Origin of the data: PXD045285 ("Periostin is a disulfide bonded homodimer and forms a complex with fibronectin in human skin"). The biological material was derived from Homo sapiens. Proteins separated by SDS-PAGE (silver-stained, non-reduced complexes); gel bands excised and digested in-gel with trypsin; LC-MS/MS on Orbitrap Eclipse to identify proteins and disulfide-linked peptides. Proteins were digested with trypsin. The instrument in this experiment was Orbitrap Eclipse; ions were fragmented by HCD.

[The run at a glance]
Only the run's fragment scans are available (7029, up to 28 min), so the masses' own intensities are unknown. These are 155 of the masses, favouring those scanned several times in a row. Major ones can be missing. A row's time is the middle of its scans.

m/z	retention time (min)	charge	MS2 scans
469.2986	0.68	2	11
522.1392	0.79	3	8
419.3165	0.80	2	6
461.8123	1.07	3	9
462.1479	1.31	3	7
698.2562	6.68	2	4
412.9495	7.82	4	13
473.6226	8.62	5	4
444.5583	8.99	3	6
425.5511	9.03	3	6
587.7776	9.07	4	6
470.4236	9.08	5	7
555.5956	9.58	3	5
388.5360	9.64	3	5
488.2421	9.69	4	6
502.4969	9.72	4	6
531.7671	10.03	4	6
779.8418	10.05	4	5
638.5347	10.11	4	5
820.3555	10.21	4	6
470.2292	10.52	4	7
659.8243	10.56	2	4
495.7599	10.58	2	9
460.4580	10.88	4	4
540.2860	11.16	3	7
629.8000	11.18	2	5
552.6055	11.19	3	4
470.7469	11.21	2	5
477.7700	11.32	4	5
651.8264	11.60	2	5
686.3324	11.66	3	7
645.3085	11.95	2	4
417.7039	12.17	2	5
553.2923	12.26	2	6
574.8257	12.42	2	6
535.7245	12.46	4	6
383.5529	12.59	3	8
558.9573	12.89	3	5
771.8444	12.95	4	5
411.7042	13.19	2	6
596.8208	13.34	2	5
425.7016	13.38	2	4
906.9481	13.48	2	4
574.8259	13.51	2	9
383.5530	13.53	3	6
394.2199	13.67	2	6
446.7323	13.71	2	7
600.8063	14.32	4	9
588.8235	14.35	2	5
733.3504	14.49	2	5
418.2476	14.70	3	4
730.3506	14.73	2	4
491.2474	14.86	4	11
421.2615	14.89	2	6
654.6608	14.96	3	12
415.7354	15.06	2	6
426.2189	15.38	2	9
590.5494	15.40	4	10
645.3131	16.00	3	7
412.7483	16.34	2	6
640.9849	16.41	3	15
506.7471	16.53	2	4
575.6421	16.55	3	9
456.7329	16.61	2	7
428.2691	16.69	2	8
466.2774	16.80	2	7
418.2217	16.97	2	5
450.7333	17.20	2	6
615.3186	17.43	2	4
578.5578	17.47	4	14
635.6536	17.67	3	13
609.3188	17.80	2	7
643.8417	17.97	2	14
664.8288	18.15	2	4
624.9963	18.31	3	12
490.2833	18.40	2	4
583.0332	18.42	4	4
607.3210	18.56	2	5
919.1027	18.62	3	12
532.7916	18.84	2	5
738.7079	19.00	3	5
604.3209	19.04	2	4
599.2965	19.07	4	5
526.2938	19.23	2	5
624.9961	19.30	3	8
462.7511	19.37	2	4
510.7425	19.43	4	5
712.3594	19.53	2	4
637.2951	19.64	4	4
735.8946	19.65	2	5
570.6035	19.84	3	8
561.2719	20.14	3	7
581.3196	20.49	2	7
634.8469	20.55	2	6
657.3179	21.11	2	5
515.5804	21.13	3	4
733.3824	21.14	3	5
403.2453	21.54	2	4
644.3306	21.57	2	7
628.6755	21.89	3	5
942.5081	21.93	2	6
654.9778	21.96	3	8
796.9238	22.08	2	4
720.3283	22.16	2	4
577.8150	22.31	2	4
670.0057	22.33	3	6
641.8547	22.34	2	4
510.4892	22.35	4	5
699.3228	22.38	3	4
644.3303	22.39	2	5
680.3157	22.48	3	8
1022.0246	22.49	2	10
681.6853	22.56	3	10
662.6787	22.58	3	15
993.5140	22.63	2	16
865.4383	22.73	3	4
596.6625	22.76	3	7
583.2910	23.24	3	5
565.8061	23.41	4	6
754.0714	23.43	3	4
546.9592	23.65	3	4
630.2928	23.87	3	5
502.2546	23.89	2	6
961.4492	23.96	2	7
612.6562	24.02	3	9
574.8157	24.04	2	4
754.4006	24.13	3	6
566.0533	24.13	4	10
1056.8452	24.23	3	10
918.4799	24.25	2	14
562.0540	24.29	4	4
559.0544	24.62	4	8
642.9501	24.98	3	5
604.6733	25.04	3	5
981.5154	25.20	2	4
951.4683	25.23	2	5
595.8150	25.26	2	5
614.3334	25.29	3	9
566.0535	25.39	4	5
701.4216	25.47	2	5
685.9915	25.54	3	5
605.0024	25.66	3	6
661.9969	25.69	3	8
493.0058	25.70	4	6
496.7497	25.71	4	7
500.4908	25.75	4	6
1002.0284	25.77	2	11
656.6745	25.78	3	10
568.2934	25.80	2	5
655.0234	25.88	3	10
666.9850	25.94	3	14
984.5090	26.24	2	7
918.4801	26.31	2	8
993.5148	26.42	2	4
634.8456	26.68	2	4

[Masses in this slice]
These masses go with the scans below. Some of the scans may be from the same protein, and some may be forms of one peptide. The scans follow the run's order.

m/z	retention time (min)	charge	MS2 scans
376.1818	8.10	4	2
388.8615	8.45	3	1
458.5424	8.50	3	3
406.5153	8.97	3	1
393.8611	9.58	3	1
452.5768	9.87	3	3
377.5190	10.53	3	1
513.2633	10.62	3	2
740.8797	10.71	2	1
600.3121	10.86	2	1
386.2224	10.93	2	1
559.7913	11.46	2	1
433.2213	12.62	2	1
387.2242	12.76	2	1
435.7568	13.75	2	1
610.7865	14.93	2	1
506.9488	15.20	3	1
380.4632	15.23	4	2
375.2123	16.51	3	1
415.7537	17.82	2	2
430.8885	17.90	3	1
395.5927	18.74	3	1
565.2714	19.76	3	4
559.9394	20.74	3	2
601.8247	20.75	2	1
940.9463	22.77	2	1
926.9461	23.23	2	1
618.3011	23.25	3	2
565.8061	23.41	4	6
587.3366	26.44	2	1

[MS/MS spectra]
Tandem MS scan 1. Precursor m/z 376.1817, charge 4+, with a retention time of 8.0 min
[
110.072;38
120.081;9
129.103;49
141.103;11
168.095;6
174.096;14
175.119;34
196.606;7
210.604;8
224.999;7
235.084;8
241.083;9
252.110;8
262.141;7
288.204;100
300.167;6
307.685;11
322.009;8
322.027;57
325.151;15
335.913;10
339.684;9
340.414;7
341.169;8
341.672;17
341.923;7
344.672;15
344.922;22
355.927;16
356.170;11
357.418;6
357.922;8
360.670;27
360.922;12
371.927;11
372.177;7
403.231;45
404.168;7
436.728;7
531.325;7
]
Peak assignments: 175.119 y1 +R | 288.204 y2 +L | 403.231 y3 +D | 531.325 y4 +K | 339.684 y5^2 +M(ox) | 307.685 y5-CH4SO^2 | 210.604 b3-NH3^2 | 404.168 b6-NH3^2 | 371.927 parent-NH3^4 | 110.072 imm H | 372.177 parent-NH3^4 M+1
Best candidate: KNH(cam)EEEM(ox)KDLR, 40% or K(cam)NHEEEM(ox)KDLR, 10% or KNHEE(cam)EM(ox)KDLR, 5% or KNHEEE(cam)M(ox)KDLR, 5%
Positional isomers that this scan does not fully resolve.
Source protein: Keratin, type I cytoskeletal 10 (KRT10, P13645) (or a close relative), if the peptide is right

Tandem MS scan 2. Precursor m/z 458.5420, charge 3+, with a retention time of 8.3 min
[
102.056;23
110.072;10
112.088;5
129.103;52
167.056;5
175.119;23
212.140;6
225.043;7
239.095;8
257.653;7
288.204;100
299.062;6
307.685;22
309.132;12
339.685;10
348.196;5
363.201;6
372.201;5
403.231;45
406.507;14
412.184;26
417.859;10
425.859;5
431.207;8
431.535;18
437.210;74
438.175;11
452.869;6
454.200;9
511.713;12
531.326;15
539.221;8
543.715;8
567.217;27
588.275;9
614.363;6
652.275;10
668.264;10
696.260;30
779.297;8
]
Peak assignments: 175.119 y1 +R | 288.204 y2 +L | 403.231 y3 +D | 531.326 y4 +K | 339.685 y5^2 +M(ox) | 309.132 b2 +(cam)-NH | 438.175 b3 +E | 567.217 b4 +E | 696.260 b5 +E | 543.715 b8^2 +M(ox)KD | 257.653 y4-NH3^2 | 614.363 y5-CH4SO | 307.685 y5-CH4SO^2 | 779.297 b6-CH4SO | 539.221 a4 | 668.264 a5 | 437.210 parent-CH4SO^3 | 452.869 parent-NH3^3 | 102.056 imm E | 110.072 imm H | 112.088 imm R-NH3
Best candidate: (cam)-NHEEEM(ox)KDLR, 55% or NH(cam)EEEM(ox)KDLR, 15%
Positional isomers that this scan does not fully resolve.
Source protein: Keratin, type I cytoskeletal 10 (KRT10, P13645) (or a close relative), if the peptide is right

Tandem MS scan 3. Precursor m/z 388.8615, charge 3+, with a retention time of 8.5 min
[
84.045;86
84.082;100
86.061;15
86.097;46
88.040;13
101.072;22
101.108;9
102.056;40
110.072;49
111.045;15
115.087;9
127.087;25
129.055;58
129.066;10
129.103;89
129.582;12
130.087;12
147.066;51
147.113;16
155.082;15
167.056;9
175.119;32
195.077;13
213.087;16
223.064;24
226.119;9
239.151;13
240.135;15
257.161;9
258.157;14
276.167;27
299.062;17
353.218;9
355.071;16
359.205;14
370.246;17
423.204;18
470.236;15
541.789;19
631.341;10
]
Peak assignments: 175.119 y1 +R | 276.167 y2 +T | 423.204 y3 +M(ox) | 257.161 b2 +KQ | 370.246 b3 +I | 258.157 y2-H2O | 129.582 y2-H2O^2 | 359.205 y3-CH4SO | 239.151 b2-H2O | 240.135 b2-NH3 | 353.218 b3-NH3 | 101.108 a1 | 84.045 imm E-H2O | 84.082 imm K-NH3 | 86.097 imm L/I | 88.040 imm D | 101.072 imm Q | 102.056 imm E
Best candidate: KQIEDQM(ox)TR, 99%
Source protein: Protein mono-ADP-ribosyltransferase PARP4 (PARP4, Q9UKK3)

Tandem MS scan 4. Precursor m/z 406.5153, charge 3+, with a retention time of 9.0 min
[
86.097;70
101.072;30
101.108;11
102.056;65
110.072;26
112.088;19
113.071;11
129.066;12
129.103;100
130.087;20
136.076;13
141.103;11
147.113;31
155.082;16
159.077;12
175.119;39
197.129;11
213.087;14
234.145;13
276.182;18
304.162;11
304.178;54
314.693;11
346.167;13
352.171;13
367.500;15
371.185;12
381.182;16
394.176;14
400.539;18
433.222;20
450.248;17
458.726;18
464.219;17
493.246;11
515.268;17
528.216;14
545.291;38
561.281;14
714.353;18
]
Peak assignments: 147.113 y1 +K | 234.145 y2 +S | 381.182 y3 +M(ox) | 528.216 y4 +M(ox) | 304.178 b2 +RF | 433.222 b3 +E | 561.281 b4 +Q | 129.103 y1-H2O | 130.087 y1-NH3 | 464.219 y4-CH4SO | 276.182 a2 | 101.072 imm Q | 101.108 imm K | 102.056 imm E | 112.088 imm R-NH3
Best candidate: RFEQEM(ox)M(ox)SK, 99%
Source protein: STE20-like serine/threonine-protein kinase (SLK, Q9H2G2)

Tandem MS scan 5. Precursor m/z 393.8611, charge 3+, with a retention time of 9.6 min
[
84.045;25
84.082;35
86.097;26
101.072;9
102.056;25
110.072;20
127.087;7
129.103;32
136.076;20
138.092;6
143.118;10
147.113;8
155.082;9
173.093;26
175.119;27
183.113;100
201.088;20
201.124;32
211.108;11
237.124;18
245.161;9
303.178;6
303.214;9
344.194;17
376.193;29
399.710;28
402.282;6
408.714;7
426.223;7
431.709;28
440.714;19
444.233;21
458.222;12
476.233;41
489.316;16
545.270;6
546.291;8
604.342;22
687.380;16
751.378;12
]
Peak assignments: 175.119 y1 +R | 303.214 y2 +K | 402.282 y3 +V | 489.316 y4 +S | 245.161 y4^2 | 604.342 y5 +D | 751.378 y6 +M(ox) | 376.193 y6^2 | 440.714 y7^2 +E | 476.233 y8^2 +A | 687.380 y6-CH4SO | 344.194 y6-CH4SO^2 | 408.714 y7-CH4SO^2 | 431.709 y7-H2O^2 | 444.233 y8-CH4SO^2 | 211.108 b2-H2O | 102.056 a1 | 201.124 a2 | 84.045 imm E-H2O | 84.082 imm K-NH3
Best candidate: EVAEM(ox)DSVKR, 99%
Source protein: Epiplakin (EPPK1, P58107)

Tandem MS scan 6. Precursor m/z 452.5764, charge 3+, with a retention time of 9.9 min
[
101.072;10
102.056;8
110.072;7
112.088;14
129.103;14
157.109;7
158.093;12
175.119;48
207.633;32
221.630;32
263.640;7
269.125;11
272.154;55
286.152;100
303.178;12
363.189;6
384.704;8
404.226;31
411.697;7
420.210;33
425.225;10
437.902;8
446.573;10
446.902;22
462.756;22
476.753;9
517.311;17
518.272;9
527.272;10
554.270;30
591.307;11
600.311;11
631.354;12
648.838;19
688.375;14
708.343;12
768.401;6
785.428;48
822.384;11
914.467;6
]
Peak assignments: 175.119 y1 +R | 303.178 y2 +Q | 404.226 y3 +T | 517.311 y4 +I | 631.354 y5 +N | 688.375 y6 +G | 785.428 y7 +P | 914.467 y8 +E | 600.311 y10^2 +RE | 157.109 b2^2 +RR | 221.630 b3^2 +E | 286.152 b4^2 +E | 363.189 b6^2 +PG | 420.210 b7^2 +N | 476.753 b8^2 +I | 527.272 b9^2 +T | 591.307 b10^2 +Q | 158.093 y1-NH3 | 768.401 y7-NH3 | 384.704 y7-NH3^2 | 425.225 b3-NH3 | 554.270 b4-NH3 | 708.343 b6-NH3 | 822.384 b7-NH3 | 411.697 b7-NH3^2 | 518.272 b9-H2O^2 | 446.573 parent-H2O^3 | 446.902 parent-NH3^3 | 269.125 int(PGN) | 101.072 imm Q | 102.056 imm E | 112.088 imm R-NH3
Best candidate: RREEPGNITQR, 99%
Source protein: Spectrin alpha chain, erythrocytic 1 (SPTA1, P02549)

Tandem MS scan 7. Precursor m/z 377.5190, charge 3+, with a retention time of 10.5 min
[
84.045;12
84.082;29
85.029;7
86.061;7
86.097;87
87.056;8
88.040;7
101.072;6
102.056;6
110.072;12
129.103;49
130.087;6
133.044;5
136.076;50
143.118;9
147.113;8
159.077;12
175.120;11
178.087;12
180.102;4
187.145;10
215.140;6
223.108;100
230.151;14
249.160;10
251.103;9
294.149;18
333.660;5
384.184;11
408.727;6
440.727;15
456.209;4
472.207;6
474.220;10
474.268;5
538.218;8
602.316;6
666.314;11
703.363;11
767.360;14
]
Peak assignments: 147.113 y1 +K | 294.149 y2 +M(ox) | 538.218 y4 +ED | 666.314 y5 +K | 333.660 y5^2 | 767.360 y6 +T | 384.184 y6^2 | 440.727 y7^2 +I | 251.103 b2 +SY | 129.103 y1-H2O | 130.087 y1-NH3 | 230.151 y2-CH4SO | 474.220 y4-CH4SO | 602.316 y5-CH4SO | 703.363 y6-CH4SO | 408.727 y7-CH4SO^2 | 223.108 a2 | 187.145 int(IT-CO) | 215.140 int(IT) | 84.045 imm E-H2O | 84.082 imm K-NH3 | 86.097 imm L/I | 88.040 imm D | 102.056 imm E | 136.076 imm Y
Best candidate: SYITKEDM(ox)K, 99%
Source protein: Spectrin alpha chain, erythrocytic 1 (SPTA1, P02549)

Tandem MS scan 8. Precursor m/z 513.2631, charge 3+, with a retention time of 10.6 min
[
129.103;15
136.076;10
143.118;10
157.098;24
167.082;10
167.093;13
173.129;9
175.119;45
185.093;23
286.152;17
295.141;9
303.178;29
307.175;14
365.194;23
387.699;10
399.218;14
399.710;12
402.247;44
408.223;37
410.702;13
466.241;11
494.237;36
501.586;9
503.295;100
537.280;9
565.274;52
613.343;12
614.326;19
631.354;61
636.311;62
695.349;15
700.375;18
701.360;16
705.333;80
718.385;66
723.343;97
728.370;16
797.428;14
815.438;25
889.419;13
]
Peak assignments: 175.119 y1 +R | 303.178 y2 +Q | 402.247 y3 +V | 503.295 y4 +T | 631.354 y5 +Q | 718.385 y6 +S | 815.438 y7 +P | 408.223 y7^2 | 365.194 b3 +(cam)-AVH | 494.237 b4 +E | 565.274 b5 +A | 636.311 b6 +A | 723.343 b7 +S | 410.702 b8^2 +P | 286.152 y2-NH3 | 613.343 y5-H2O | 614.326 y5-NH3 | 307.175 y5-H2O^2 | 700.375 y6-H2O | 701.360 y6-NH3 | 797.428 y7-H2O | 399.218 y7-H2O^2 | 399.710 y7-NH3^2 | 705.333 b7-H2O | 889.419 b9-H2O | 466.241 a4 | 537.280 a5 | 695.349 a7 | 157.098 int(SP-CO) | 167.082 int(SP-H2O) | 185.093 int(SP)
Best candidate: (cam)-AVHEAASPSQTVQR, 45% or AVH(cam)EAASPSQTVQR, 30%
Positional isomers that this scan does not fully resolve.
Source protein: Immunoglobulin epsilon heavy chain (P0DOX4) (or a close relative), if the peptide is right

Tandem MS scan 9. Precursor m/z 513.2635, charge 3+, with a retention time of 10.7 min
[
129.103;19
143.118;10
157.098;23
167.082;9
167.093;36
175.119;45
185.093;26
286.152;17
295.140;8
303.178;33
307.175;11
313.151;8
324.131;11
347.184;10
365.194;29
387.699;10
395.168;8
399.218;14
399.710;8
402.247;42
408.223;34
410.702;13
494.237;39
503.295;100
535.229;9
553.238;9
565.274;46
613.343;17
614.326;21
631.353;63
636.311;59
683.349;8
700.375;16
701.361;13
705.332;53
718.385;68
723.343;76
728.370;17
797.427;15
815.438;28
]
Peak assignments: 175.119 y1 +R | 303.178 y2 +Q | 402.247 y3 +V | 503.295 y4 +T | 631.353 y5 +Q | 718.385 y6 +S | 815.438 y7 +P | 408.223 y7^2 | 365.194 b3 +(cam)-AVH | 494.237 b4 +E | 565.274 b5 +A | 636.311 b6 +A | 723.343 b7 +S | 410.702 b8^2 +P | 286.152 y2-NH3 | 613.343 y5-H2O | 614.326 y5-NH3 | 307.175 y5-H2O^2 | 700.375 y6-H2O | 701.361 y6-NH3 | 797.427 y7-H2O | 399.218 y7-H2O^2 | 399.710 y7-NH3^2 | 347.184 b3-H2O | 705.332 b7-H2O | 157.098 int(SP-CO) | 167.082 int(SP-H2O) | 185.093 int(SP) | 295.140 int(PSQ-H2O) | 313.151 int(PSQ)
Best candidate: (cam)-AVHEAASPSQTVQR, 45% or AVH(cam)EAASPSQTVQR, 30%
Positional isomers that this scan does not fully resolve.
Source protein: Immunoglobulin epsilon heavy chain (P0DOX4) (or a close relative), if the peptide is right

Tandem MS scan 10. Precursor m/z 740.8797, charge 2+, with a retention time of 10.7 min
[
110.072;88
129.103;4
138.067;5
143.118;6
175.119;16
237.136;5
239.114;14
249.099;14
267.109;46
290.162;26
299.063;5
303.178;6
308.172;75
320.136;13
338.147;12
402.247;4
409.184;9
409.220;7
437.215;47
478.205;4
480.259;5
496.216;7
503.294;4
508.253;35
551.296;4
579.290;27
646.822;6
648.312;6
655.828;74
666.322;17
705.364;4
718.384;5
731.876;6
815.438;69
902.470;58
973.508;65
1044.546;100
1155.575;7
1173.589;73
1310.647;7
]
Peak assignments: 175.119 y1 +R | 303.178 y2 +Q | 402.247 y3 +V | 503.294 y4 +T | 718.384 y6 +SQ | 815.438 y7 +P | 902.470 y8 +S | 973.508 y9 +A | 1044.546 y10 +A | 1173.589 y11 +E | 1310.647 y12 +H | 655.828 y12^2 | 705.364 y13^2 +V | 308.172 b3 +AVH | 437.215 b4 +E | 508.253 b5 +A | 579.290 b6 +A | 666.322 b7 +S | 1155.575 y11-H2O | 646.822 y12-H2O^2 | 290.162 b3-H2O | 648.312 b7-H2O | 143.118 a2 | 409.220 a4 | 480.259 a5 | 551.296 a6 | 731.876 parent-H2O^2 | 237.136 int(VH) | 239.114 int(HE-CO) | 249.099 int(HE-H2O) | 267.109 int(HE) | 320.136 int(HEA-H2O) | 338.147 int(HEA) | 409.184 int(HEAA) | 110.072 imm H
Best candidate: AVHEAASPSQTVQR, 99%
Source protein: Immunoglobulin epsilon heavy chain (P0DOX4) (or a close relative)

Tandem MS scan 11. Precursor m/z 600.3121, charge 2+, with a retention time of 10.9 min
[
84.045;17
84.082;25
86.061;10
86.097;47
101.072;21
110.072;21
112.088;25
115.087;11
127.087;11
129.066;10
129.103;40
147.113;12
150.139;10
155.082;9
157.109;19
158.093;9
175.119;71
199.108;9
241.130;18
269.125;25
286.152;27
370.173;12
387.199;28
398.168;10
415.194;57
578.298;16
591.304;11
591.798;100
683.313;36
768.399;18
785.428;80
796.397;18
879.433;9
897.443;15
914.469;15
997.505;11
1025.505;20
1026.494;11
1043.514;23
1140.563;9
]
Compared with scan 6, the neutral mass is about 156.10 Da lighter. Shared peaks include that scan's y1, y7 and y8.
Peak assignments: 175.119 y1 +R | 785.428 y7 | 914.469 y8 +E | 1043.514 y9 +E | 286.152 b2 +RE | 415.194 b3 +E | 683.313 b6 +PGN | 796.397 b7 +I | 897.443 b8 +T | 1025.505 b9 +Q | 157.109 y1-H2O | 158.093 y1-NH3 | 768.399 y7-NH3 | 1026.494 y9-NH3 | 269.125 b2-NH3 | 398.168 b3-NH3 | 879.433 b8-H2O | 387.199 a3 | 997.505 a9 | 591.304 parent-H2O^2 | 591.798 parent-NH3^2 | 127.087 int(PG-CO) | 155.082 int(PG) | 84.045 imm E-H2O | 86.097 imm L/I | 101.072 imm Q | 112.088 imm R-NH3
Best candidate: REEPGNITQR, 99%
Source protein: Spectrin alpha chain, erythrocytic 1 (SPTA1, P02549)

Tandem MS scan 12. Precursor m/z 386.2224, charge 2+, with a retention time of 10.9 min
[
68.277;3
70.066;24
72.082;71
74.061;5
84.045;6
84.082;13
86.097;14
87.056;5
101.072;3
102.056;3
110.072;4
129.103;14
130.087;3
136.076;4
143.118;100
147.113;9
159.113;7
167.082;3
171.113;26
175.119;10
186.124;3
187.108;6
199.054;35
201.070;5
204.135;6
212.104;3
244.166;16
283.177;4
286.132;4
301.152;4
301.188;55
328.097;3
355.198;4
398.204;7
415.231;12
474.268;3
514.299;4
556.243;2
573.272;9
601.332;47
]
Peak assignments: 147.113 y1 +K | 204.135 y2 +G | 301.188 y3 +P | 415.231 y4 +N | 514.299 y5 +V | 601.332 y6 +S | 171.113 b2 +AV | 129.103 y1-H2O | 130.087 y1-NH3 | 186.124 y2-H2O | 187.108 y2-NH3 | 283.177 y3-H2O | 398.204 y4-NH3 | 143.118 a2 | 212.104 int(NP) | 301.152 int(SVN) | 70.066 imm P | 72.082 imm V | 84.082 imm K-NH3 | 87.056 imm N
Best candidate: AVSVNPGK, 99%
Source protein: Immunoglobulin epsilon heavy chain (P0DOX4)

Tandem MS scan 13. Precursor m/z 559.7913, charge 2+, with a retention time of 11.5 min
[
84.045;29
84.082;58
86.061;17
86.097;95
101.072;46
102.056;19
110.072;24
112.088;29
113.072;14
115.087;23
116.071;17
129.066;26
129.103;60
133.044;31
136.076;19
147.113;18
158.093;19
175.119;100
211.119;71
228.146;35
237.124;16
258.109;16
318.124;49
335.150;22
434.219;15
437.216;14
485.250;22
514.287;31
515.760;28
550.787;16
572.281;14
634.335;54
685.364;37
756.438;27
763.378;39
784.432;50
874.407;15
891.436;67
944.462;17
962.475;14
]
Peak assignments: 175.119 y1 +R | 335.150 y2 +C(cam) | 434.219 y3 +V | 634.335 y5 +SL | 763.378 y6 +E | 891.436 y7 +Q | 228.146 b2 +AR | 485.250 b4 +QE | 572.281 b5 +S | 685.364 b6 +L | 784.432 b7 +V | 944.462 b8 +C(cam) | 158.093 y1-NH3 | 318.124 y2-NH3 | 874.407 y7-NH3 | 437.216 y7-H2O^2 | 515.760 y8-NH3^2 | 211.119 b2-NH3 | 756.438 a7 | 550.787 parent-H2O^2 | 258.109 int(QE) | 84.045 imm E-H2O | 86.097 imm L/I | 101.072 imm Q | 102.056 imm E | 112.088 imm R-NH3 | 133.044 imm C(cam)
Best candidate: ARQESLVC(cam)R, 99%
Source protein: Spectrin alpha chain, erythrocytic 1 (SPTA1, P02549)

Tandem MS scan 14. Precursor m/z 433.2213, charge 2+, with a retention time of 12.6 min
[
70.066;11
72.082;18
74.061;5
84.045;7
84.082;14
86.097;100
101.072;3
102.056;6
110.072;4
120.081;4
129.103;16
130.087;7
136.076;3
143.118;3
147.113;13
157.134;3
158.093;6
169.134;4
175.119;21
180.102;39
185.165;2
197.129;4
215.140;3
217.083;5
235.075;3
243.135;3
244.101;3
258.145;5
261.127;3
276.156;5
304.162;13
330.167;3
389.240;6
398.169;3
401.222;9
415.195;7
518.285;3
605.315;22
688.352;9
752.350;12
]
Peak assignments: 147.113 y1 +K | 276.156 y2 +E | 389.240 y3 +L | 518.285 y4 +E | 605.315 y5 +S | 752.350 y6 +M(ox) | 261.127 b2 +LM(ox) | 129.103 y1-H2O | 130.087 y1-NH3 | 258.145 y2-H2O | 688.352 y6-CH4SO | 197.129 b2-CH4SO | 401.222 parent-CH4SO^2 | 215.140 int(EL-CO) | 217.083 int(SE) | 235.075 int(M(ox)S) | 243.135 int(EL) | 330.167 int(SEL) | 84.045 imm E-H2O | 84.082 imm K-NH3 | 86.097 imm L/I | 102.056 imm E
Best candidate: LM(ox)SELEK, 99%
Source protein: Spectrin alpha chain, erythrocytic 1 (SPTA1, P02549)

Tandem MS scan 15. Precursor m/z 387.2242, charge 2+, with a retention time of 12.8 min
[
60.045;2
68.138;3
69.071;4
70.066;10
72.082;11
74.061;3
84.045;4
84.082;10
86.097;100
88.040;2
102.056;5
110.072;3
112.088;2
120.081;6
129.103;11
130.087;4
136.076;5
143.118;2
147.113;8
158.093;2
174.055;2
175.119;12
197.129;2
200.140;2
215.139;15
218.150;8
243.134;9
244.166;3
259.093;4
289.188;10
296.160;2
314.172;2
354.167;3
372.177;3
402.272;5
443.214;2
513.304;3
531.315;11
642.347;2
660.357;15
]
Peak assignments: none
Best candidate: no peptide assigned

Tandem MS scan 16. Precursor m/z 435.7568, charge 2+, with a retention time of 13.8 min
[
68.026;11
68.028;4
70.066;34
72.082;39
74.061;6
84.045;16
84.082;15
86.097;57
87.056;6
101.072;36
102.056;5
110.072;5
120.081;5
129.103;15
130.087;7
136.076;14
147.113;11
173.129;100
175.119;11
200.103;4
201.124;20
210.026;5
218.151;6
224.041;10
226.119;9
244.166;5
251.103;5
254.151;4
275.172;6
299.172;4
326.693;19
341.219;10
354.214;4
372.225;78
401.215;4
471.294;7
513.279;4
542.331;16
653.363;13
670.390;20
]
Peak assignments: 147.113 y1 +K | 218.151 y2 +A | 275.172 y3 +G | 372.225 y4 +P | 471.294 y5 +V | 542.331 y6 +A | 670.390 y7 +Q | 201.124 b2 +SL | 653.363 b7 | 129.103 y1-H2O | 130.087 y1-NH3 | 354.214 y4-H2O | 173.129 a2 | 200.103 int(QA) | 226.119 int(PGA) | 254.151 int(VPG) | 299.172 int(QAV) | 70.066 imm P | 72.082 imm V | 84.045 imm Q-NH3 | 84.082 imm K-NH3 | 86.097 imm L/I | 101.072 imm Q
Best candidate: SLQAVPGAK, 99%
Source protein: Epiplakin (EPPK1, P58107)

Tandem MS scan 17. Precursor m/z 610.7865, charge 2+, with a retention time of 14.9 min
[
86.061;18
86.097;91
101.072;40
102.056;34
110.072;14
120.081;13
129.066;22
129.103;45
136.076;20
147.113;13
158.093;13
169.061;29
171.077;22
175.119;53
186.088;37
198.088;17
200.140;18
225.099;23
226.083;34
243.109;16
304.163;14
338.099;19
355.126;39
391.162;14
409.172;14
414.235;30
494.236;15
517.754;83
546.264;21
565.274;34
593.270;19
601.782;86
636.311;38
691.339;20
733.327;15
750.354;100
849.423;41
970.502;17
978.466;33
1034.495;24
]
Peak assignments: 175.119 y1 +R | 304.163 y2 +E | 494.236 y3 +W(kyn) | 565.274 y4 +A | 636.311 y5 +A | 750.354 y6 +N | 849.423 y7 +V | 978.466 y8 +E | 243.109 b2 +QN | 158.093 y1-NH3 | 733.327 y6-NH3 | 225.099 b2-H2O | 226.083 b2-NH3 | 355.126 b3-NH3 | 101.072 a1 | 601.782 parent-H2O^2 | 186.088 int(NA) | 391.162 int(AW(kyn)E) | 102.056 imm E
Best candidate: QNEVNAAW(kyn)ER, 90%
Source protein: Spectrin alpha chain, erythrocytic 1 (SPTA1, P02549)

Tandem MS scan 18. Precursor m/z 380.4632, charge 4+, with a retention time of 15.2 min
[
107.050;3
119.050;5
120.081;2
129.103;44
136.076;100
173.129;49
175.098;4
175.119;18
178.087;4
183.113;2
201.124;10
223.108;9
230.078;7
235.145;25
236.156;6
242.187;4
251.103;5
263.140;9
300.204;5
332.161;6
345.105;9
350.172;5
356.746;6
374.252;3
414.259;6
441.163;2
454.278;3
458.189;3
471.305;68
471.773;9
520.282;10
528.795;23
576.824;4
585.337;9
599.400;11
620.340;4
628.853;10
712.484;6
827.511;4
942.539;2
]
Peak assignments: 175.119 y1 +R | 374.252 y3 +AK | 471.305 y4 +P | 236.156 y4^2 | 599.400 y5 +K | 300.204 y5^2 | 712.484 y6 +L | 356.746 y6^2 | 827.511 y7 +D | 414.259 y7^2 | 942.539 y8 +D | 471.773 y8^2 | 528.795 y9^2 +N | 585.337 y10^2 +L | 628.853 y11^2 +S | 263.140 b2 +VY | 350.172 b3 +S | 454.278 y4-NH3 | 520.282 y9-NH3^2 | 576.824 y10-NH3^2 | 620.340 y11-NH3^2 | 332.161 b3-H2O | 235.145 a2 | 173.129 int(SL-CO) | 183.113 int(SL-H2O) | 201.124 int(SL) | 223.108 int(YS-CO) | 230.078 int(ND) | 242.187 int(LK) | 251.103 int(YS) | 345.105 int(NDD) | 458.189 int(LNDD) | 136.076 imm Y
Best candidate: VYSLNDDLKPAKR, 99%
Source protein: Complement C5 (C5, P01031)

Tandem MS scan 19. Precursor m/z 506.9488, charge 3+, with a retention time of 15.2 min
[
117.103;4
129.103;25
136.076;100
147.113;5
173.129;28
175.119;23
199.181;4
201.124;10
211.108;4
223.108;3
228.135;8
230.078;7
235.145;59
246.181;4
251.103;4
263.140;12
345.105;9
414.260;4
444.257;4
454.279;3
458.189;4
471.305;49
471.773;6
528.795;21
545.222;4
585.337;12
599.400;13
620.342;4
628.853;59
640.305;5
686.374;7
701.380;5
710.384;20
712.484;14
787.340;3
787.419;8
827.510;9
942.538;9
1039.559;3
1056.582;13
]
Same neutral mass as scan 18, at another charge and at about the same time. The peaks in common include that scan's y6, y7, y7^2, y8, y8^2, y9^2, y10^2 and y11^2.
Peak assignments: 175.119 y1 +R | 471.305 y4 +PAK | 599.400 y5 +K | 712.484 y6 +L | 827.510 y7 +D | 414.260 y7^2 | 942.538 y8 +D | 471.773 y8^2 | 1056.582 y9 +N | 528.795 y9^2 | 585.337 y10^2 +L | 628.853 y11^2 +S | 710.384 y12^2 +Y | 263.140 b2 +VY | 454.279 y4-NH3 | 1039.559 y9-NH3 | 620.342 y11-NH3^2 | 701.380 y12-H2O^2 | 235.145 a2 | 173.129 int(SL-CO) | 201.124 int(SL) | 223.108 int(YS-CO) | 228.135 int(LN) | 230.078 int(ND) | 251.103 int(YS) | 345.105 int(NDD) | 458.189 int(LNDD) | 136.076 imm Y
Best candidate: VYSLNDDLKPAKR, 99%
Source protein: Complement C5 (C5, P01031)

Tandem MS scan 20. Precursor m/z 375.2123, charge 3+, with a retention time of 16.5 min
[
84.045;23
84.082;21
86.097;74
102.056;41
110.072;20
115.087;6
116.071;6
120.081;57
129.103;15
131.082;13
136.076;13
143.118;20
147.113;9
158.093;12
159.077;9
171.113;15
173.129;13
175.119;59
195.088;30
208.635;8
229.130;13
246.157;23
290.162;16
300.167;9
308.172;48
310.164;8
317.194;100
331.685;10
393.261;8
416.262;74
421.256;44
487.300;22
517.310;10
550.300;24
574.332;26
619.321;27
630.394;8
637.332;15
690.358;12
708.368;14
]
Peak assignments: 175.119 y1 +R | 246.157 y2 +A | 317.194 y3 +A | 416.262 y4 +V | 208.635 y4^2 | 487.300 y5 +A | 574.332 y6 +S | 195.088 b2 +HG | 308.172 b3 +L | 421.256 b4 +L | 550.300 b5 +E | 637.332 b6 +S | 708.368 b7 +A | 158.093 y1-NH3 | 229.130 y2-NH3 | 300.167 y3-NH3 | 290.162 b3-H2O | 619.321 b6-H2O | 310.164 b6-H2O^2 | 690.358 b7-H2O | 393.261 a4 | 131.082 int(SA-CO) | 143.118 int(GL-CO) | 159.077 int(SA) | 171.113 int(GL) | 84.045 imm E-H2O | 86.097 imm L/I | 102.056 imm E | 110.072 imm H
Best candidate: HGLLESAVAAR, 99%
Source protein: Spectrin alpha chain, erythrocytic 1 (SPTA1, P02549)

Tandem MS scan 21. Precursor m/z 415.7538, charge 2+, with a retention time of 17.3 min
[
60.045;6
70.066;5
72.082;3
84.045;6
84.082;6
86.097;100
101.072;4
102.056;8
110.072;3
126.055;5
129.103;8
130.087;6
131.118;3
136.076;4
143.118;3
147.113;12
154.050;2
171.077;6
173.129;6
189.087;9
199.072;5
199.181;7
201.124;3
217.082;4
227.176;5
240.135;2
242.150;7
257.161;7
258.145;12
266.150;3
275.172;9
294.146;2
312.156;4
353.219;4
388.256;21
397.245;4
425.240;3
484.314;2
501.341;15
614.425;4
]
Peak assignments: 147.113 y1 +K | 275.172 y2 +Q | 388.256 y3 +L | 501.341 y4 +L | 614.425 y5 +L | 217.082 b2 +ES | 129.103 y1-H2O | 130.087 y1-NH3 | 257.161 y2-H2O | 258.145 y2-NH3 | 484.314 y4-NH3 | 199.072 b2-H2O | 312.156 b3-H2O | 425.240 b4-H2O | 102.056 a1 | 189.087 a2 | 173.129 int(SL-CO) | 199.181 int(LL-CO) | 201.124 int(SL) | 227.176 int(LL) | 242.150 int(LQ) | 60.045 imm S | 84.045 imm E-H2O | 84.082 imm K-NH3 | 86.097 imm L/I | 101.072 imm Q
Best candidate: ESLLLQK, 99%
Source protein: Spectrin alpha chain, erythrocytic 1 (SPTA1, P02549)

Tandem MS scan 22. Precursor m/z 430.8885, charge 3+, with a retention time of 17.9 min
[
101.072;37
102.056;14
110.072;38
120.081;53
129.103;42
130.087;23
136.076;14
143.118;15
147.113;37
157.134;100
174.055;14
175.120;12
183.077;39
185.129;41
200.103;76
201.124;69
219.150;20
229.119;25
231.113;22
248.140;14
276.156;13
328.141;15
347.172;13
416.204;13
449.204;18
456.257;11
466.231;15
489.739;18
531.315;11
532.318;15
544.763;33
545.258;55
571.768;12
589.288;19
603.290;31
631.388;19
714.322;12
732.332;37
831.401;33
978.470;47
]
Peak assignments: 147.113 y1 +K | 276.156 y2 +E | 466.231 y3 +W(kyn) | 603.290 y4 +H | 732.332 y5 +E | 831.401 y6 +V | 416.204 y6^2 | 978.470 y7 +F | 489.739 y7^2 | 589.288 y9^2 +AQ | 185.129 b2 +LA | 129.103 y1-H2O | 130.087 y1-NH3 | 449.204 y3-NH3 | 714.322 y5-H2O | 544.763 y8-H2O^2 | 545.258 y8-NH3^2 | 157.134 a2 | 200.103 int(AQ) | 201.124 int(VE-CO) | 229.119 int(VE) | 328.141 int(HW(kyn)) | 347.172 int(AQF) | 101.072 imm Q | 102.056 imm E | 110.072 imm H | 120.081 imm F
Best candidate: LAQFVEHW(kyn)EK, 90%
Source protein: Spectrin alpha chain, erythrocytic 1 (SPTA1, P02549)

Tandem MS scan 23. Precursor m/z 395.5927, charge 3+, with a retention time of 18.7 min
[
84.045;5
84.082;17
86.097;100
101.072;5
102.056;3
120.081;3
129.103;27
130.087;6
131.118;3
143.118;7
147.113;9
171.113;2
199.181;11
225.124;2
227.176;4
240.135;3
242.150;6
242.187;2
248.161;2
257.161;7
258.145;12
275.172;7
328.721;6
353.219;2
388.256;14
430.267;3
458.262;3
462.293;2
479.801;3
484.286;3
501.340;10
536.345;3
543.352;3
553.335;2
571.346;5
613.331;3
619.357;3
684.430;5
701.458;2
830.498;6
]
Compared with scan 21, this peptide measures about 354.26 Da heavier. Recurring here: scan 21's y1, y2, y3 and y4. Moved by the same mass: that scan's b2 to 571.346 (b5 here).
Peak assignments: 147.113 y1 +K | 275.172 y2 +Q | 388.256 y3 +L | 501.340 y4 +L | 701.458 y6 +SL | 830.498 y7 +E | 479.801 y8^2 +K | 536.345 y9^2 +L | 227.176 b2 +LL | 571.346 b5 +KES | 684.430 b6 +L | 129.103 y1-H2O | 130.087 y1-NH3 | 257.161 y2-H2O | 258.145 y2-NH3 | 553.335 b5-H2O | 199.181 a2 | 543.352 a5 | 242.150 int(LQ) | 242.187 int(LK) | 458.262 int(LKES) | 84.045 imm E-H2O | 84.082 imm K-NH3 | 86.097 imm L/I | 101.072 imm Q | 102.056 imm E
Best candidate: LLKESLLLQK, 99%
Source protein: Spectrin alpha chain, erythrocytic 1 (SPTA1, P02549)

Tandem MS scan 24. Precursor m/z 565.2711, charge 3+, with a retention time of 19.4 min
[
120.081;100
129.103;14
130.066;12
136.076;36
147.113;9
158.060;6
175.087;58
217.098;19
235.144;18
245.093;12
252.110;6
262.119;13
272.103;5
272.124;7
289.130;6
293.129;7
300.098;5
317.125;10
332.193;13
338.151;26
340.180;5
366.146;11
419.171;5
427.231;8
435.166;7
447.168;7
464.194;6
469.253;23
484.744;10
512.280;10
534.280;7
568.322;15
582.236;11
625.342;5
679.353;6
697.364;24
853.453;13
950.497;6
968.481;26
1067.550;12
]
Peak assignments: 147.113 y1 +K | 332.193 y3 +NA | 469.253 y4 +H | 568.322 y5 +V | 697.364 y6 +E | 853.453 y8 +GV | 427.231 y8^2 | 968.481 y9 +D | 484.744 y9^2 | 1067.550 y10 +V | 534.280 y10^2 | 262.119 b2 +FN | 464.194 b3 +W(ox) | 129.103 y1-H2O | 679.353 y6-H2O | 340.180 y6-H2O^2 | 245.093 b2-NH3 | 447.168 b3-NH3 | 252.110 int(HN) | 272.124 int(VDG) | 289.130 int(NW(ox)-CO) | 317.125 int(NW(ox)) | 338.151 int(W(ox)Y-CO) | 366.146 int(W(ox)Y) | 120.081 imm F | 136.076 imm Y
Best candidate: FNW(ox)YVDGVEVHNAK, 90%
Source protein: Immunoglobulin gamma-1 heavy chain (P0DOX5) (or a close relative)

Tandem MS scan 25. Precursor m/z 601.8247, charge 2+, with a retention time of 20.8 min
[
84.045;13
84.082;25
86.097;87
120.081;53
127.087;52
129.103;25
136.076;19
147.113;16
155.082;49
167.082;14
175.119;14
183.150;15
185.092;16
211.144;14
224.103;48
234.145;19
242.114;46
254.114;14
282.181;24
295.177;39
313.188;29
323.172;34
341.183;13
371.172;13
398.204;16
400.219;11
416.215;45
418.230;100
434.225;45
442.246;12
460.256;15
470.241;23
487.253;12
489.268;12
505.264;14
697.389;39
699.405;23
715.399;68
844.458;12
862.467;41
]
Peak assignments: 147.113 y1 +K | 234.145 y2 +S | 418.230 y4 +PS | 489.268 y5 +A | 715.399 y7 +P(ox)L | 862.467 y8 +F | 155.082 b2 +GP | 242.114 b3 +S | 341.183 b4 +V | 129.103 y1-H2O | 400.219 y4-H2O | 697.389 y7-H2O | 844.458 y8-H2O | 224.103 b3-H2O | 323.172 b4-H2O | 470.241 b5-H2O | 127.087 a2 | 313.188 a4 | 167.082 int(PS-H2O) | 185.092 int(PS) | 282.181 int(LAP) | 84.082 imm K-NH3 | 86.097 imm L/I | 120.081 imm F
Best candidate: GPSVFP(ox)LAPSSK, 60% or GPSVFPLAP(ox)SSK, 15%
Positional isomers that this scan does not fully resolve.
Source protein: Immunoglobulin gamma-1 heavy chain (P0DOX5) (or a close relative), if the peptide is right

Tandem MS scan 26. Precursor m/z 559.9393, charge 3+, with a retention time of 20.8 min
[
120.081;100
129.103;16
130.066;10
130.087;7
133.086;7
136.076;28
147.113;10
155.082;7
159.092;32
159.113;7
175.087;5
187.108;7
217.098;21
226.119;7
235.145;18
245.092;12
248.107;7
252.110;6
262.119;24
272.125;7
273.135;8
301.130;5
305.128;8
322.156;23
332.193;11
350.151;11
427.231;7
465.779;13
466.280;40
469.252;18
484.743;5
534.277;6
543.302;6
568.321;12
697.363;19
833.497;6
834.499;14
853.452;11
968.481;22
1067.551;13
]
Against scan 24, the neutral mass is about 16.00 Da lighter. The peaks in common include that scan's y5, y6, y8, y8^2, y9, y9^2, y10 and y10^2.
Peak assignments: 147.113 y1 +K | 332.193 y3 +NA | 469.252 y4 +H | 568.321 y5 +V | 697.363 y6 +E | 853.452 y8 +GV | 427.231 y8^2 | 968.481 y9 +D | 484.743 y9^2 | 1067.551 y10 +V | 534.277 y10^2 | 262.119 b2 +FN | 129.103 y1-H2O | 130.087 y1-NH3 | 245.092 b2-NH3 | 252.110 int(HN) | 272.125 int(VDG) | 273.135 int(NW-CO) | 301.130 int(NW) | 322.156 int(WY-CO) | 350.151 int(WY) | 120.081 imm F | 136.076 imm Y | 159.092 imm W
Best candidate: FNWYVDGVEVHNAK, 99%
Source protein: Immunoglobulin gamma-1 heavy chain (P0DOX5) (or a close relative)

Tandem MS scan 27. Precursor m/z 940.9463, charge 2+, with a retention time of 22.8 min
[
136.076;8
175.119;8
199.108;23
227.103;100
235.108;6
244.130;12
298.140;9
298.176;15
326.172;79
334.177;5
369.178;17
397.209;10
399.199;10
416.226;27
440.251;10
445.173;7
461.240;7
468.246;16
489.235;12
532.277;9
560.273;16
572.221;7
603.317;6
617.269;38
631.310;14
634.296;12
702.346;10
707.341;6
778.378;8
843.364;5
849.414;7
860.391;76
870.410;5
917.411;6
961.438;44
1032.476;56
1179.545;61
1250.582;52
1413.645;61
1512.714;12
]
Peak assignments: 175.119 y1 +R | 416.226 y4 +PGS | 634.296 y5 +W(diox) | 860.391 y7 +PE | 961.438 y8 +T | 1032.476 y9 +A | 1179.545 y10 +F | 1250.582 y11 +A | 1413.645 y12 +Y | 1512.714 y13 +V | 369.178 b4 | 468.246 b5 +V | 631.310 b6 +Y | 702.346 b7 +A | 849.414 b8 +F | 399.199 y4-NH3 | 617.269 y5-NH3 | 843.364 y7-NH3 | 440.251 a5 | 603.317 a6 | 199.108 int(TP) | 227.103 int(PE) | 235.108 int(YA) | 298.140 int(APE) | 326.172 int(PEV) | 334.177 int(VYA) | 397.209 int(APEV) | 445.173 int(PEW(diox)) | 489.235 int(PEVY) | 560.273 int(PEVYA) | 707.341 int(PEVYAF) | 136.076 imm Y
Best candidate: AAPEVYAFATPEW(diox)PGSR, 90%
Source protein: Immunoglobulin epsilon heavy chain (P0DOX4) (or a close relative)

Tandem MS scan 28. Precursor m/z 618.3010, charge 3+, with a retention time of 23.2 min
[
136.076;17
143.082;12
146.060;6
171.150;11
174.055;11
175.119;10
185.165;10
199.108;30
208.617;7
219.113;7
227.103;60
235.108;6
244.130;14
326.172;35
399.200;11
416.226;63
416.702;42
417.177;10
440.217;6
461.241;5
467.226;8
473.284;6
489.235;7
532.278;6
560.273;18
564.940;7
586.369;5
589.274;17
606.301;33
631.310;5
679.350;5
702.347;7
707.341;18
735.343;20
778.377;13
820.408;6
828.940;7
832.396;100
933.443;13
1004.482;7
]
Compared with scan 27, this peptide measures about 28.00 Da lighter. The peaks in common include that scan's b6, b7, y1 and y4. Moved by the same mass: scan 27's y5 to 606.301, y7 to 832.396, y8 to 933.443, y9 to 1004.482.
Peak assignments: 175.119 y1 +R | 416.226 y4 +PGS | 208.617 y4^2 | 606.301 y5 +W(kyn) | 735.343 y6 +E | 832.396 y7 +P | 416.702 y7^2 | 933.443 y8 +T | 467.226 y8^2 | 1004.482 y9 +A | 143.082 b2 +AA | 631.310 b6 | 702.347 b7 +A | 399.200 y4-NH3 | 589.274 y5-NH3 | 199.108 int(TP) | 219.113 int(AF) | 227.103 int(PE) | 235.108 int(YA) | 326.172 int(PEV) | 417.177 int(PEW(kyn)) | 489.235 int(PEVY) | 560.273 int(PEVYA) | 707.341 int(PEVYAF) | 136.076 imm Y
Best candidate: AAPEVYAFATPEW(kyn)PGSR, 90%
Source protein: Immunoglobulin epsilon heavy chain (P0DOX4) (or a close relative)

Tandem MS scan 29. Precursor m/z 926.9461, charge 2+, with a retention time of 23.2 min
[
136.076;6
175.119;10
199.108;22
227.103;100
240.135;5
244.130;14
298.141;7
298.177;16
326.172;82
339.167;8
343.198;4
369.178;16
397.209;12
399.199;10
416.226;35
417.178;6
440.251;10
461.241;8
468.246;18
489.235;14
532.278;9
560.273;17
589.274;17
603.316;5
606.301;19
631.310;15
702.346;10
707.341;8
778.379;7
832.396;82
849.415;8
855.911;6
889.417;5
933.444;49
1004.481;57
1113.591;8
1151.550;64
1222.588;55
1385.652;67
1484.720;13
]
The same neutral mass as scan 28, at another charge and at about the same time. The peaks in common include scan 28's b6, b7, y1, y4, y5, y7, y8 and y9.
Peak assignments: 175.119 y1 +R | 416.226 y4 +PGS | 606.301 y5 +W(kyn) | 832.396 y7 +PE | 933.444 y8 +T | 1004.481 y9 +A | 1151.550 y10 +F | 1222.588 y11 +A | 1385.652 y12 +Y | 1484.720 y13 +V | 855.911 y15^2 +PE | 240.135 b3 +AAP | 369.178 b4 +E | 468.246 b5 +V | 631.310 b6 +Y | 702.346 b7 +A | 849.415 b8 +F | 399.199 y4-NH3 | 589.274 y5-NH3 | 440.251 a5 | 603.316 a6 | 199.108 int(TP) | 227.103 int(PE) | 298.141 int(APE) | 326.172 int(PEV) | 397.209 int(APEV) | 417.178 int(PEW(kyn)) | 489.235 int(PEVY) | 560.273 int(PEVYA) | 707.341 int(PEVYAF) | 136.076 imm Y
Best candidate: AAPEVYAFATPEW(kyn)PGSR, 90%
Source protein: Immunoglobulin epsilon heavy chain (P0DOX4) (or a close relative)

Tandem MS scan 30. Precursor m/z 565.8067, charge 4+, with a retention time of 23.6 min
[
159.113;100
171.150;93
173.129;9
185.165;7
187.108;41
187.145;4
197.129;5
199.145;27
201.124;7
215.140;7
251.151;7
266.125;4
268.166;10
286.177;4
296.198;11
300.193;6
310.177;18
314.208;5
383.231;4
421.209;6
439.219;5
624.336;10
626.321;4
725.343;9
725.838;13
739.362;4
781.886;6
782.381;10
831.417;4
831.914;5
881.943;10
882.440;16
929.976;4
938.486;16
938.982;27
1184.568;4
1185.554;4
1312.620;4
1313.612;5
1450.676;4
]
Peak assignments: 310.177 y2 +YK | 439.219 y3 +E | 624.336 y5 +GK | 1184.568 y9 | 1312.620 y10 +Q | 725.343 y11^2 +H | 781.886 y12^2 +L | 831.417 y13^2 +V | 881.943 y14^2 +T | 938.486 y15^2 +L | 199.145 b2 +VV | 286.177 b3 +S | 421.209 y3-H2O | 929.976 y15-NH3^2 | 268.166 b3-H2O | 171.150 a2 | 159.113 int(VS-CO) | 173.129 int(TV-CO) | 187.108 int(VS) | 187.145 int(LT-CO) | 197.129 int(LT-H2O) | 201.124 int(TV) | 215.140 int(LT) | 251.151 int(LH) | 266.125 int(HQ) | 296.198 int(VLT-H2O) | 300.193 int(SVL) | 314.208 int(VLT) | 725.838 y11^2 M+1 | 782.381 y12^2 M+1 | 831.914 y13^2 M+1 | 882.440 y14^2 M+1 | 938.982 y15^2 M+1
Best candidate: VVSVLTVLHQDW(diox)LNGKEYK, 85%
Source protein: Immunoglobulin gamma-1 heavy chain (P0DOX5) (or a close relative)

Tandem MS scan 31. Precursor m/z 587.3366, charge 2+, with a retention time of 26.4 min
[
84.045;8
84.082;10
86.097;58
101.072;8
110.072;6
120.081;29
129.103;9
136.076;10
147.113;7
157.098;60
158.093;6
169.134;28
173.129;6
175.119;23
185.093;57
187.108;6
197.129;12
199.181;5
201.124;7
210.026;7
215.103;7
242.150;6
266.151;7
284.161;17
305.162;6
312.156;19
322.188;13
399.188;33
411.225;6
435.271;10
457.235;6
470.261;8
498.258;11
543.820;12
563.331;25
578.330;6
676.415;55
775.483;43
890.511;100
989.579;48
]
Peak assignments: 175.119 y1 +R | 322.188 y2 +F | 435.271 y3 +I | 563.331 y4 +Q | 676.415 y5 +L | 775.483 y6 +V | 890.511 y7 +D | 989.579 y8 +V | 543.820 y9^2 +P | 185.093 b2 +SP | 284.161 b3 +V | 399.188 b4 +D | 498.258 b5 +V | 158.093 y1-NH3 | 305.162 y2-NH3 | 266.151 b3-H2O | 157.098 a2 | 470.261 a5 | 578.330 parent-H2O^2 | 169.134 int(PV-CO) | 187.108 int(VD-CO) | 197.129 int(PV) | 215.103 int(VD) | 242.150 int(LQ) | 312.156 int(PVD) | 411.225 int(PVDV) | 84.045 imm Q-NH3 | 86.097 imm L/I | 101.072 imm Q | 120.081 imm F
Best candidate: SPVDVLQIFR, 99%
Source protein: Protein mono-ADP-ribosyltransferase PARP4 (PARP4, Q9UKK3)

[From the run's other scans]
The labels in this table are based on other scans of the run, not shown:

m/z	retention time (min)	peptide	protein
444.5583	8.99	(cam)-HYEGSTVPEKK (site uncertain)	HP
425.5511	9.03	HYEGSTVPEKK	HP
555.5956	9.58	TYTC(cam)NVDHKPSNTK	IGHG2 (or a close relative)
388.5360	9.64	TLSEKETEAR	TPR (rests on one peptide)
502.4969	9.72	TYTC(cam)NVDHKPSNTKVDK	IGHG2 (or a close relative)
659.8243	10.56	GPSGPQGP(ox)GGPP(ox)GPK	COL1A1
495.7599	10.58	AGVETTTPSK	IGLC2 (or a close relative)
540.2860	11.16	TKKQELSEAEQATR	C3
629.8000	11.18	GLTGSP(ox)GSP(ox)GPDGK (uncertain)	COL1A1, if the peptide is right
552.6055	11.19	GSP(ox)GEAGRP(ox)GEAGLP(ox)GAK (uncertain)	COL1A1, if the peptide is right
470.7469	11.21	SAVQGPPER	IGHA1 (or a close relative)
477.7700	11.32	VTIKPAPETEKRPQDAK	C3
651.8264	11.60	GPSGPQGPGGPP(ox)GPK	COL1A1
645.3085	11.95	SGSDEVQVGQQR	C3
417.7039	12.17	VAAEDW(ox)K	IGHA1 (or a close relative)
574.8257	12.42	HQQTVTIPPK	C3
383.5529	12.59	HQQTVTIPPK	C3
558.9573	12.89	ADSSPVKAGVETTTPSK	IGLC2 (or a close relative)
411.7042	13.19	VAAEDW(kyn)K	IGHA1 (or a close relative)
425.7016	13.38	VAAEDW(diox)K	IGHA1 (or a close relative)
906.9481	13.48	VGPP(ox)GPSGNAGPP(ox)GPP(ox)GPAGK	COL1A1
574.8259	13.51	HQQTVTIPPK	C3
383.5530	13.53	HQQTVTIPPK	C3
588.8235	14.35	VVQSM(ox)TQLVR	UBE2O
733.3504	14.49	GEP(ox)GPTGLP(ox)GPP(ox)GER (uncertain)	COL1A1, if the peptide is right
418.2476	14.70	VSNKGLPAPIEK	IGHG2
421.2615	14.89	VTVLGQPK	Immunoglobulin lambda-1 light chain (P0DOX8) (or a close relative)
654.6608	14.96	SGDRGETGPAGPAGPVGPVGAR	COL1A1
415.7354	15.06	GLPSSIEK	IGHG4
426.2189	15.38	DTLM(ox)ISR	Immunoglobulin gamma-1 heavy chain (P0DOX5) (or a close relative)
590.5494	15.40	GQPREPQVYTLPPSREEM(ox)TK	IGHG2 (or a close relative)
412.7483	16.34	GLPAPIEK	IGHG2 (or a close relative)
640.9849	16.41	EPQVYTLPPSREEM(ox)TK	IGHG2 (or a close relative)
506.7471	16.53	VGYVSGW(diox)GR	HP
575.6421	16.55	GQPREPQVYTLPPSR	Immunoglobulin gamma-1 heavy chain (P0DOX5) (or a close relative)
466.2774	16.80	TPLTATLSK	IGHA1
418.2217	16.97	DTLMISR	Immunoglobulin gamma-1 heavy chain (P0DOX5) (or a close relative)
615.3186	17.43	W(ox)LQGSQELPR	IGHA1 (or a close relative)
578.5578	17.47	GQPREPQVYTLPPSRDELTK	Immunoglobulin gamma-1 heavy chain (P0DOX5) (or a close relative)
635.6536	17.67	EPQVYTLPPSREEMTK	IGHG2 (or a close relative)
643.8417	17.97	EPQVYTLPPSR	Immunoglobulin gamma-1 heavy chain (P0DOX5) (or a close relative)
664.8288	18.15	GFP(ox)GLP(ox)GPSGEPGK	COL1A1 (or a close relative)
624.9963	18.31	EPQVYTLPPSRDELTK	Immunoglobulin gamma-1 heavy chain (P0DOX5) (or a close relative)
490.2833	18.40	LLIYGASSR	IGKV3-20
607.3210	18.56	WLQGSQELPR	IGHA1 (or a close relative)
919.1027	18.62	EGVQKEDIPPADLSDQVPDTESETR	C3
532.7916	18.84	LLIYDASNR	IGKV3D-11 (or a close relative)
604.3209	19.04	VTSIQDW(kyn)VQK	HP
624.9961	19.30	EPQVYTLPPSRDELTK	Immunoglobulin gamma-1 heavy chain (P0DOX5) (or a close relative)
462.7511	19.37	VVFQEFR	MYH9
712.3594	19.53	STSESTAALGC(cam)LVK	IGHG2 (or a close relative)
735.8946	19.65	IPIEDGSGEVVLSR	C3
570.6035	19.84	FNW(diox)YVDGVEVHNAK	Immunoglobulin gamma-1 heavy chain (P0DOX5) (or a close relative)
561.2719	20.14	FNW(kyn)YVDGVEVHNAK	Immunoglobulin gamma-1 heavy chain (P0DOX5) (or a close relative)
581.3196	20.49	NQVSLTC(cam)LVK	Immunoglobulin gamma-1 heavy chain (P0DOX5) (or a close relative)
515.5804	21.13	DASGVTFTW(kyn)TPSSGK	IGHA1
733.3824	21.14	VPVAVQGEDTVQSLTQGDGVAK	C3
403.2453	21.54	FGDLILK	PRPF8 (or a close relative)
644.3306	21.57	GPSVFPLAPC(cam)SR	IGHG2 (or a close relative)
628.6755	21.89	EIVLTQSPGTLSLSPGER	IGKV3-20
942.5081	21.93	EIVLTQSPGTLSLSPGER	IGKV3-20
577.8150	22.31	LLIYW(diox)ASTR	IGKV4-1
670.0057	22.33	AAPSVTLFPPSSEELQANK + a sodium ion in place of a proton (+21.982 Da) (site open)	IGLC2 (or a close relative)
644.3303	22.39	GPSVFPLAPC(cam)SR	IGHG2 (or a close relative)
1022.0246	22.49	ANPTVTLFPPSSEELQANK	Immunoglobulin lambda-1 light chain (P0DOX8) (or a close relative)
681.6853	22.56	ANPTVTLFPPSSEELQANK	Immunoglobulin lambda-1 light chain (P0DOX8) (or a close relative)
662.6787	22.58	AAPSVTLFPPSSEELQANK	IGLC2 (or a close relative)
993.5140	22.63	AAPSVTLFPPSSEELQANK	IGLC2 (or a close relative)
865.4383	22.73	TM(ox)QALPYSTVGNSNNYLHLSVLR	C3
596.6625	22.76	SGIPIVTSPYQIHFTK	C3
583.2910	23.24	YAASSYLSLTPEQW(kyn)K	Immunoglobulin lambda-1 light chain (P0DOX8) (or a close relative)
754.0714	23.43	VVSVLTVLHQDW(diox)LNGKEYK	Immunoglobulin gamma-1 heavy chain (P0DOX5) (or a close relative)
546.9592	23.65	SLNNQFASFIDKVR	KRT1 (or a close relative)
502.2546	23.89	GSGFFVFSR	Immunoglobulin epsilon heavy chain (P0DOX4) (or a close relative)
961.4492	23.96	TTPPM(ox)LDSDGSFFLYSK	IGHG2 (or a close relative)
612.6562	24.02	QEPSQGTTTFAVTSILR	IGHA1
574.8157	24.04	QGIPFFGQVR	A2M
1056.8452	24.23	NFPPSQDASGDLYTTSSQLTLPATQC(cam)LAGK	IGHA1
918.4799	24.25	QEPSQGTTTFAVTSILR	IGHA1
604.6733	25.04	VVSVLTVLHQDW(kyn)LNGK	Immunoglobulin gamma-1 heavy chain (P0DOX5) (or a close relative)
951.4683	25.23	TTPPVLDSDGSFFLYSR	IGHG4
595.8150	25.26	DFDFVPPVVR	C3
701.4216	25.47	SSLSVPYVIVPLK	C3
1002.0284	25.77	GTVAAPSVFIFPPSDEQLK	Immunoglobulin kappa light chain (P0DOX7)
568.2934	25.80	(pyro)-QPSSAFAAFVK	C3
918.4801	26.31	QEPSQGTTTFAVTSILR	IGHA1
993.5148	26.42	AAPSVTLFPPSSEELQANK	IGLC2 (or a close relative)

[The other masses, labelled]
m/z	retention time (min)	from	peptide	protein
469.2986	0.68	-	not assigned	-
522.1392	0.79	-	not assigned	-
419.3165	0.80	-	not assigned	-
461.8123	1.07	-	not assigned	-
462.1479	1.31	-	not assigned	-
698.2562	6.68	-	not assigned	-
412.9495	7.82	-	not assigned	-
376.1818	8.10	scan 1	KNH(cam)EEEM(ox)KDLR (only a guess)	KRT10 (or a close relative), if the peptide is right
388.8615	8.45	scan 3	KQIEDQM(ox)TR	PARP4
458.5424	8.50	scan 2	(cam)-NHEEEM(ox)KDLR (uncertain)	KRT10 (or a close relative), if the peptide is right
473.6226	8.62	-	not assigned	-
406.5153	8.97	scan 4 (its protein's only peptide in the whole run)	RFEQEM(ox)M(ox)SK	SLK (rests on one peptide)
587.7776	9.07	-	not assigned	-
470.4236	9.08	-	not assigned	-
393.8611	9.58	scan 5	EVAEM(ox)DSVKR	EPPK1
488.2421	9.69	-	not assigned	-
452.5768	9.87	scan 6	RREEPGNITQR	SPTA1
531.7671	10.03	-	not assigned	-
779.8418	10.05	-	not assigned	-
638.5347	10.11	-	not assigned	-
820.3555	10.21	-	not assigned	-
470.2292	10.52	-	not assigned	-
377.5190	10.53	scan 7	SYITKEDM(ox)K	SPTA1
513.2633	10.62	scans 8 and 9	(cam)-AVHEAASPSQTVQR (only a guess)	Immunoglobulin epsilon heavy chain (P0DOX4) (or a close relative), if the peptide is right
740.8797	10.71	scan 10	AVHEAASPSQTVQR	Immunoglobulin epsilon heavy chain (P0DOX4) (or a close relative)
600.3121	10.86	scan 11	REEPGNITQR	SPTA1
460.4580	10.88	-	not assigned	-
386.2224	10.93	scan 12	AVSVNPGK	Immunoglobulin epsilon heavy chain (P0DOX4)
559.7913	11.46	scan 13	ARQESLVC(cam)R	SPTA1
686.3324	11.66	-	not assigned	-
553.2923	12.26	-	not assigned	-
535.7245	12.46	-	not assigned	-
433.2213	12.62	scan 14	LM(ox)SELEK	SPTA1
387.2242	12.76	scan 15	not assigned	-
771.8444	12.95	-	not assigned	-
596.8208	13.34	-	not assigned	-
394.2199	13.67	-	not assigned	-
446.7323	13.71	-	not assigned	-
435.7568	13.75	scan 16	SLQAVPGAK	EPPK1
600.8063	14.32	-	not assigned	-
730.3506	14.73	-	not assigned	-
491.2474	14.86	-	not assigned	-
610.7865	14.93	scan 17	QNEVNAAW(kyn)ER	SPTA1
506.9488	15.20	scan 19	VYSLNDDLKPAKR	C5
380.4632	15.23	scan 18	VYSLNDDLKPAKR	C5
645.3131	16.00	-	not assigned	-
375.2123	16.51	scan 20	HGLLESAVAAR	SPTA1
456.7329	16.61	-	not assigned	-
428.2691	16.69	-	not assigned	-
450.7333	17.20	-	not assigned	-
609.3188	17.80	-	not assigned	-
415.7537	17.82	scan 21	ESLLLQK	SPTA1
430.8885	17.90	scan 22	LAQFVEHW(kyn)EK	SPTA1
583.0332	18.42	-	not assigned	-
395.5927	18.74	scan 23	LLKESLLLQK	SPTA1
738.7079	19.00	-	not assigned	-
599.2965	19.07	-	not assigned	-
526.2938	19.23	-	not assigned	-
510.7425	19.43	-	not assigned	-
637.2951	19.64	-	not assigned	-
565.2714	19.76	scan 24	FNW(ox)YVDGVEVHNAK	Immunoglobulin gamma-1 heavy chain (P0DOX5) (or a close relative)
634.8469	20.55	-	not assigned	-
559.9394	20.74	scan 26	FNWYVDGVEVHNAK	Immunoglobulin gamma-1 heavy chain (P0DOX5) (or a close relative)
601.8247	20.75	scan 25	GPSVFP(ox)LAPSSK (uncertain)	Immunoglobulin gamma-1 heavy chain (P0DOX5) (or a close relative), if the peptide is right
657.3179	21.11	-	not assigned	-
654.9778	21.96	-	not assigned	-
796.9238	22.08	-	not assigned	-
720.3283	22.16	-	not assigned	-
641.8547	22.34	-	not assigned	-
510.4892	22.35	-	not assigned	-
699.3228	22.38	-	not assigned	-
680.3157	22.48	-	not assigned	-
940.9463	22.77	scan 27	AAPEVYAFATPEW(diox)PGSR	Immunoglobulin epsilon heavy chain (P0DOX4) (or a close relative)
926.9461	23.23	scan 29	AAPEVYAFATPEW(kyn)PGSR	Immunoglobulin epsilon heavy chain (P0DOX4) (or a close relative)
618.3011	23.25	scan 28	AAPEVYAFATPEW(kyn)PGSR	Immunoglobulin epsilon heavy chain (P0DOX4) (or a close relative)
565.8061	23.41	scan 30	VVSVLTVLHQDW(diox)LNGKEYK	Immunoglobulin gamma-1 heavy chain (P0DOX5) (or a close relative)
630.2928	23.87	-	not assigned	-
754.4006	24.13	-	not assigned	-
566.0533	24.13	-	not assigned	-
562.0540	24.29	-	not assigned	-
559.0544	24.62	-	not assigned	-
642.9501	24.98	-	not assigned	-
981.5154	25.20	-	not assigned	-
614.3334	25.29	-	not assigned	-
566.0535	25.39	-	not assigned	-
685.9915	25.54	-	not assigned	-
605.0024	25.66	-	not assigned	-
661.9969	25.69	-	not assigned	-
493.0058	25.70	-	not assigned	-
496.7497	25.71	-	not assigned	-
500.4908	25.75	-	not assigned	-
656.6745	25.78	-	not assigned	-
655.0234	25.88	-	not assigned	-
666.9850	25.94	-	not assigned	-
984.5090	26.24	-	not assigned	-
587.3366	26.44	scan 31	SPVDVLQIFR	PARP4
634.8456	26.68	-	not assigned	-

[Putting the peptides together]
- Scans 3 and 31: 2 peptides of Protein mono-ADP-ribosyltransferase PARP4 (PARP4, Q9UKK3). These scans cover residues 407-416 and 1037-1045 of its 1724 residues.
- Scans 5 and 16: 2 peptides of Epiplakin (EPPK1, P58107). These scans cover residues 1131-1139 and 1556-1565 of its 5088 residues.
- Scans 6, 7, 11, 13, 14, 17, 20, 21, 22 and 23: 10 peptides of Spectrin alpha chain, erythrocytic 1 (SPTA1, P02549). These scans cover residues 107-113, 239-248, 577-586, 729-739, 766-774, 1046-1056, 1794-1803 and 2369-2377 of its 2419 residues.
- Scans 10, 12, 27, 28 and 29: 3 peptides of Immunoglobulin epsilon heavy chain (P0DOX4). These scans cover residues 441-457 and 526-547 of its 547 residues. 2 of the peptides could also come from a close relative. Scans 8 and 9 may belong here too.
- Scans 24, 26 and 30: 2 peptides of Immunoglobulin gamma-1 heavy chain (P0DOX5). These scans cover residues 277-290 and 304-322 of its 449 residues. Each could also come from a close relative. Scan 25 may belong here too.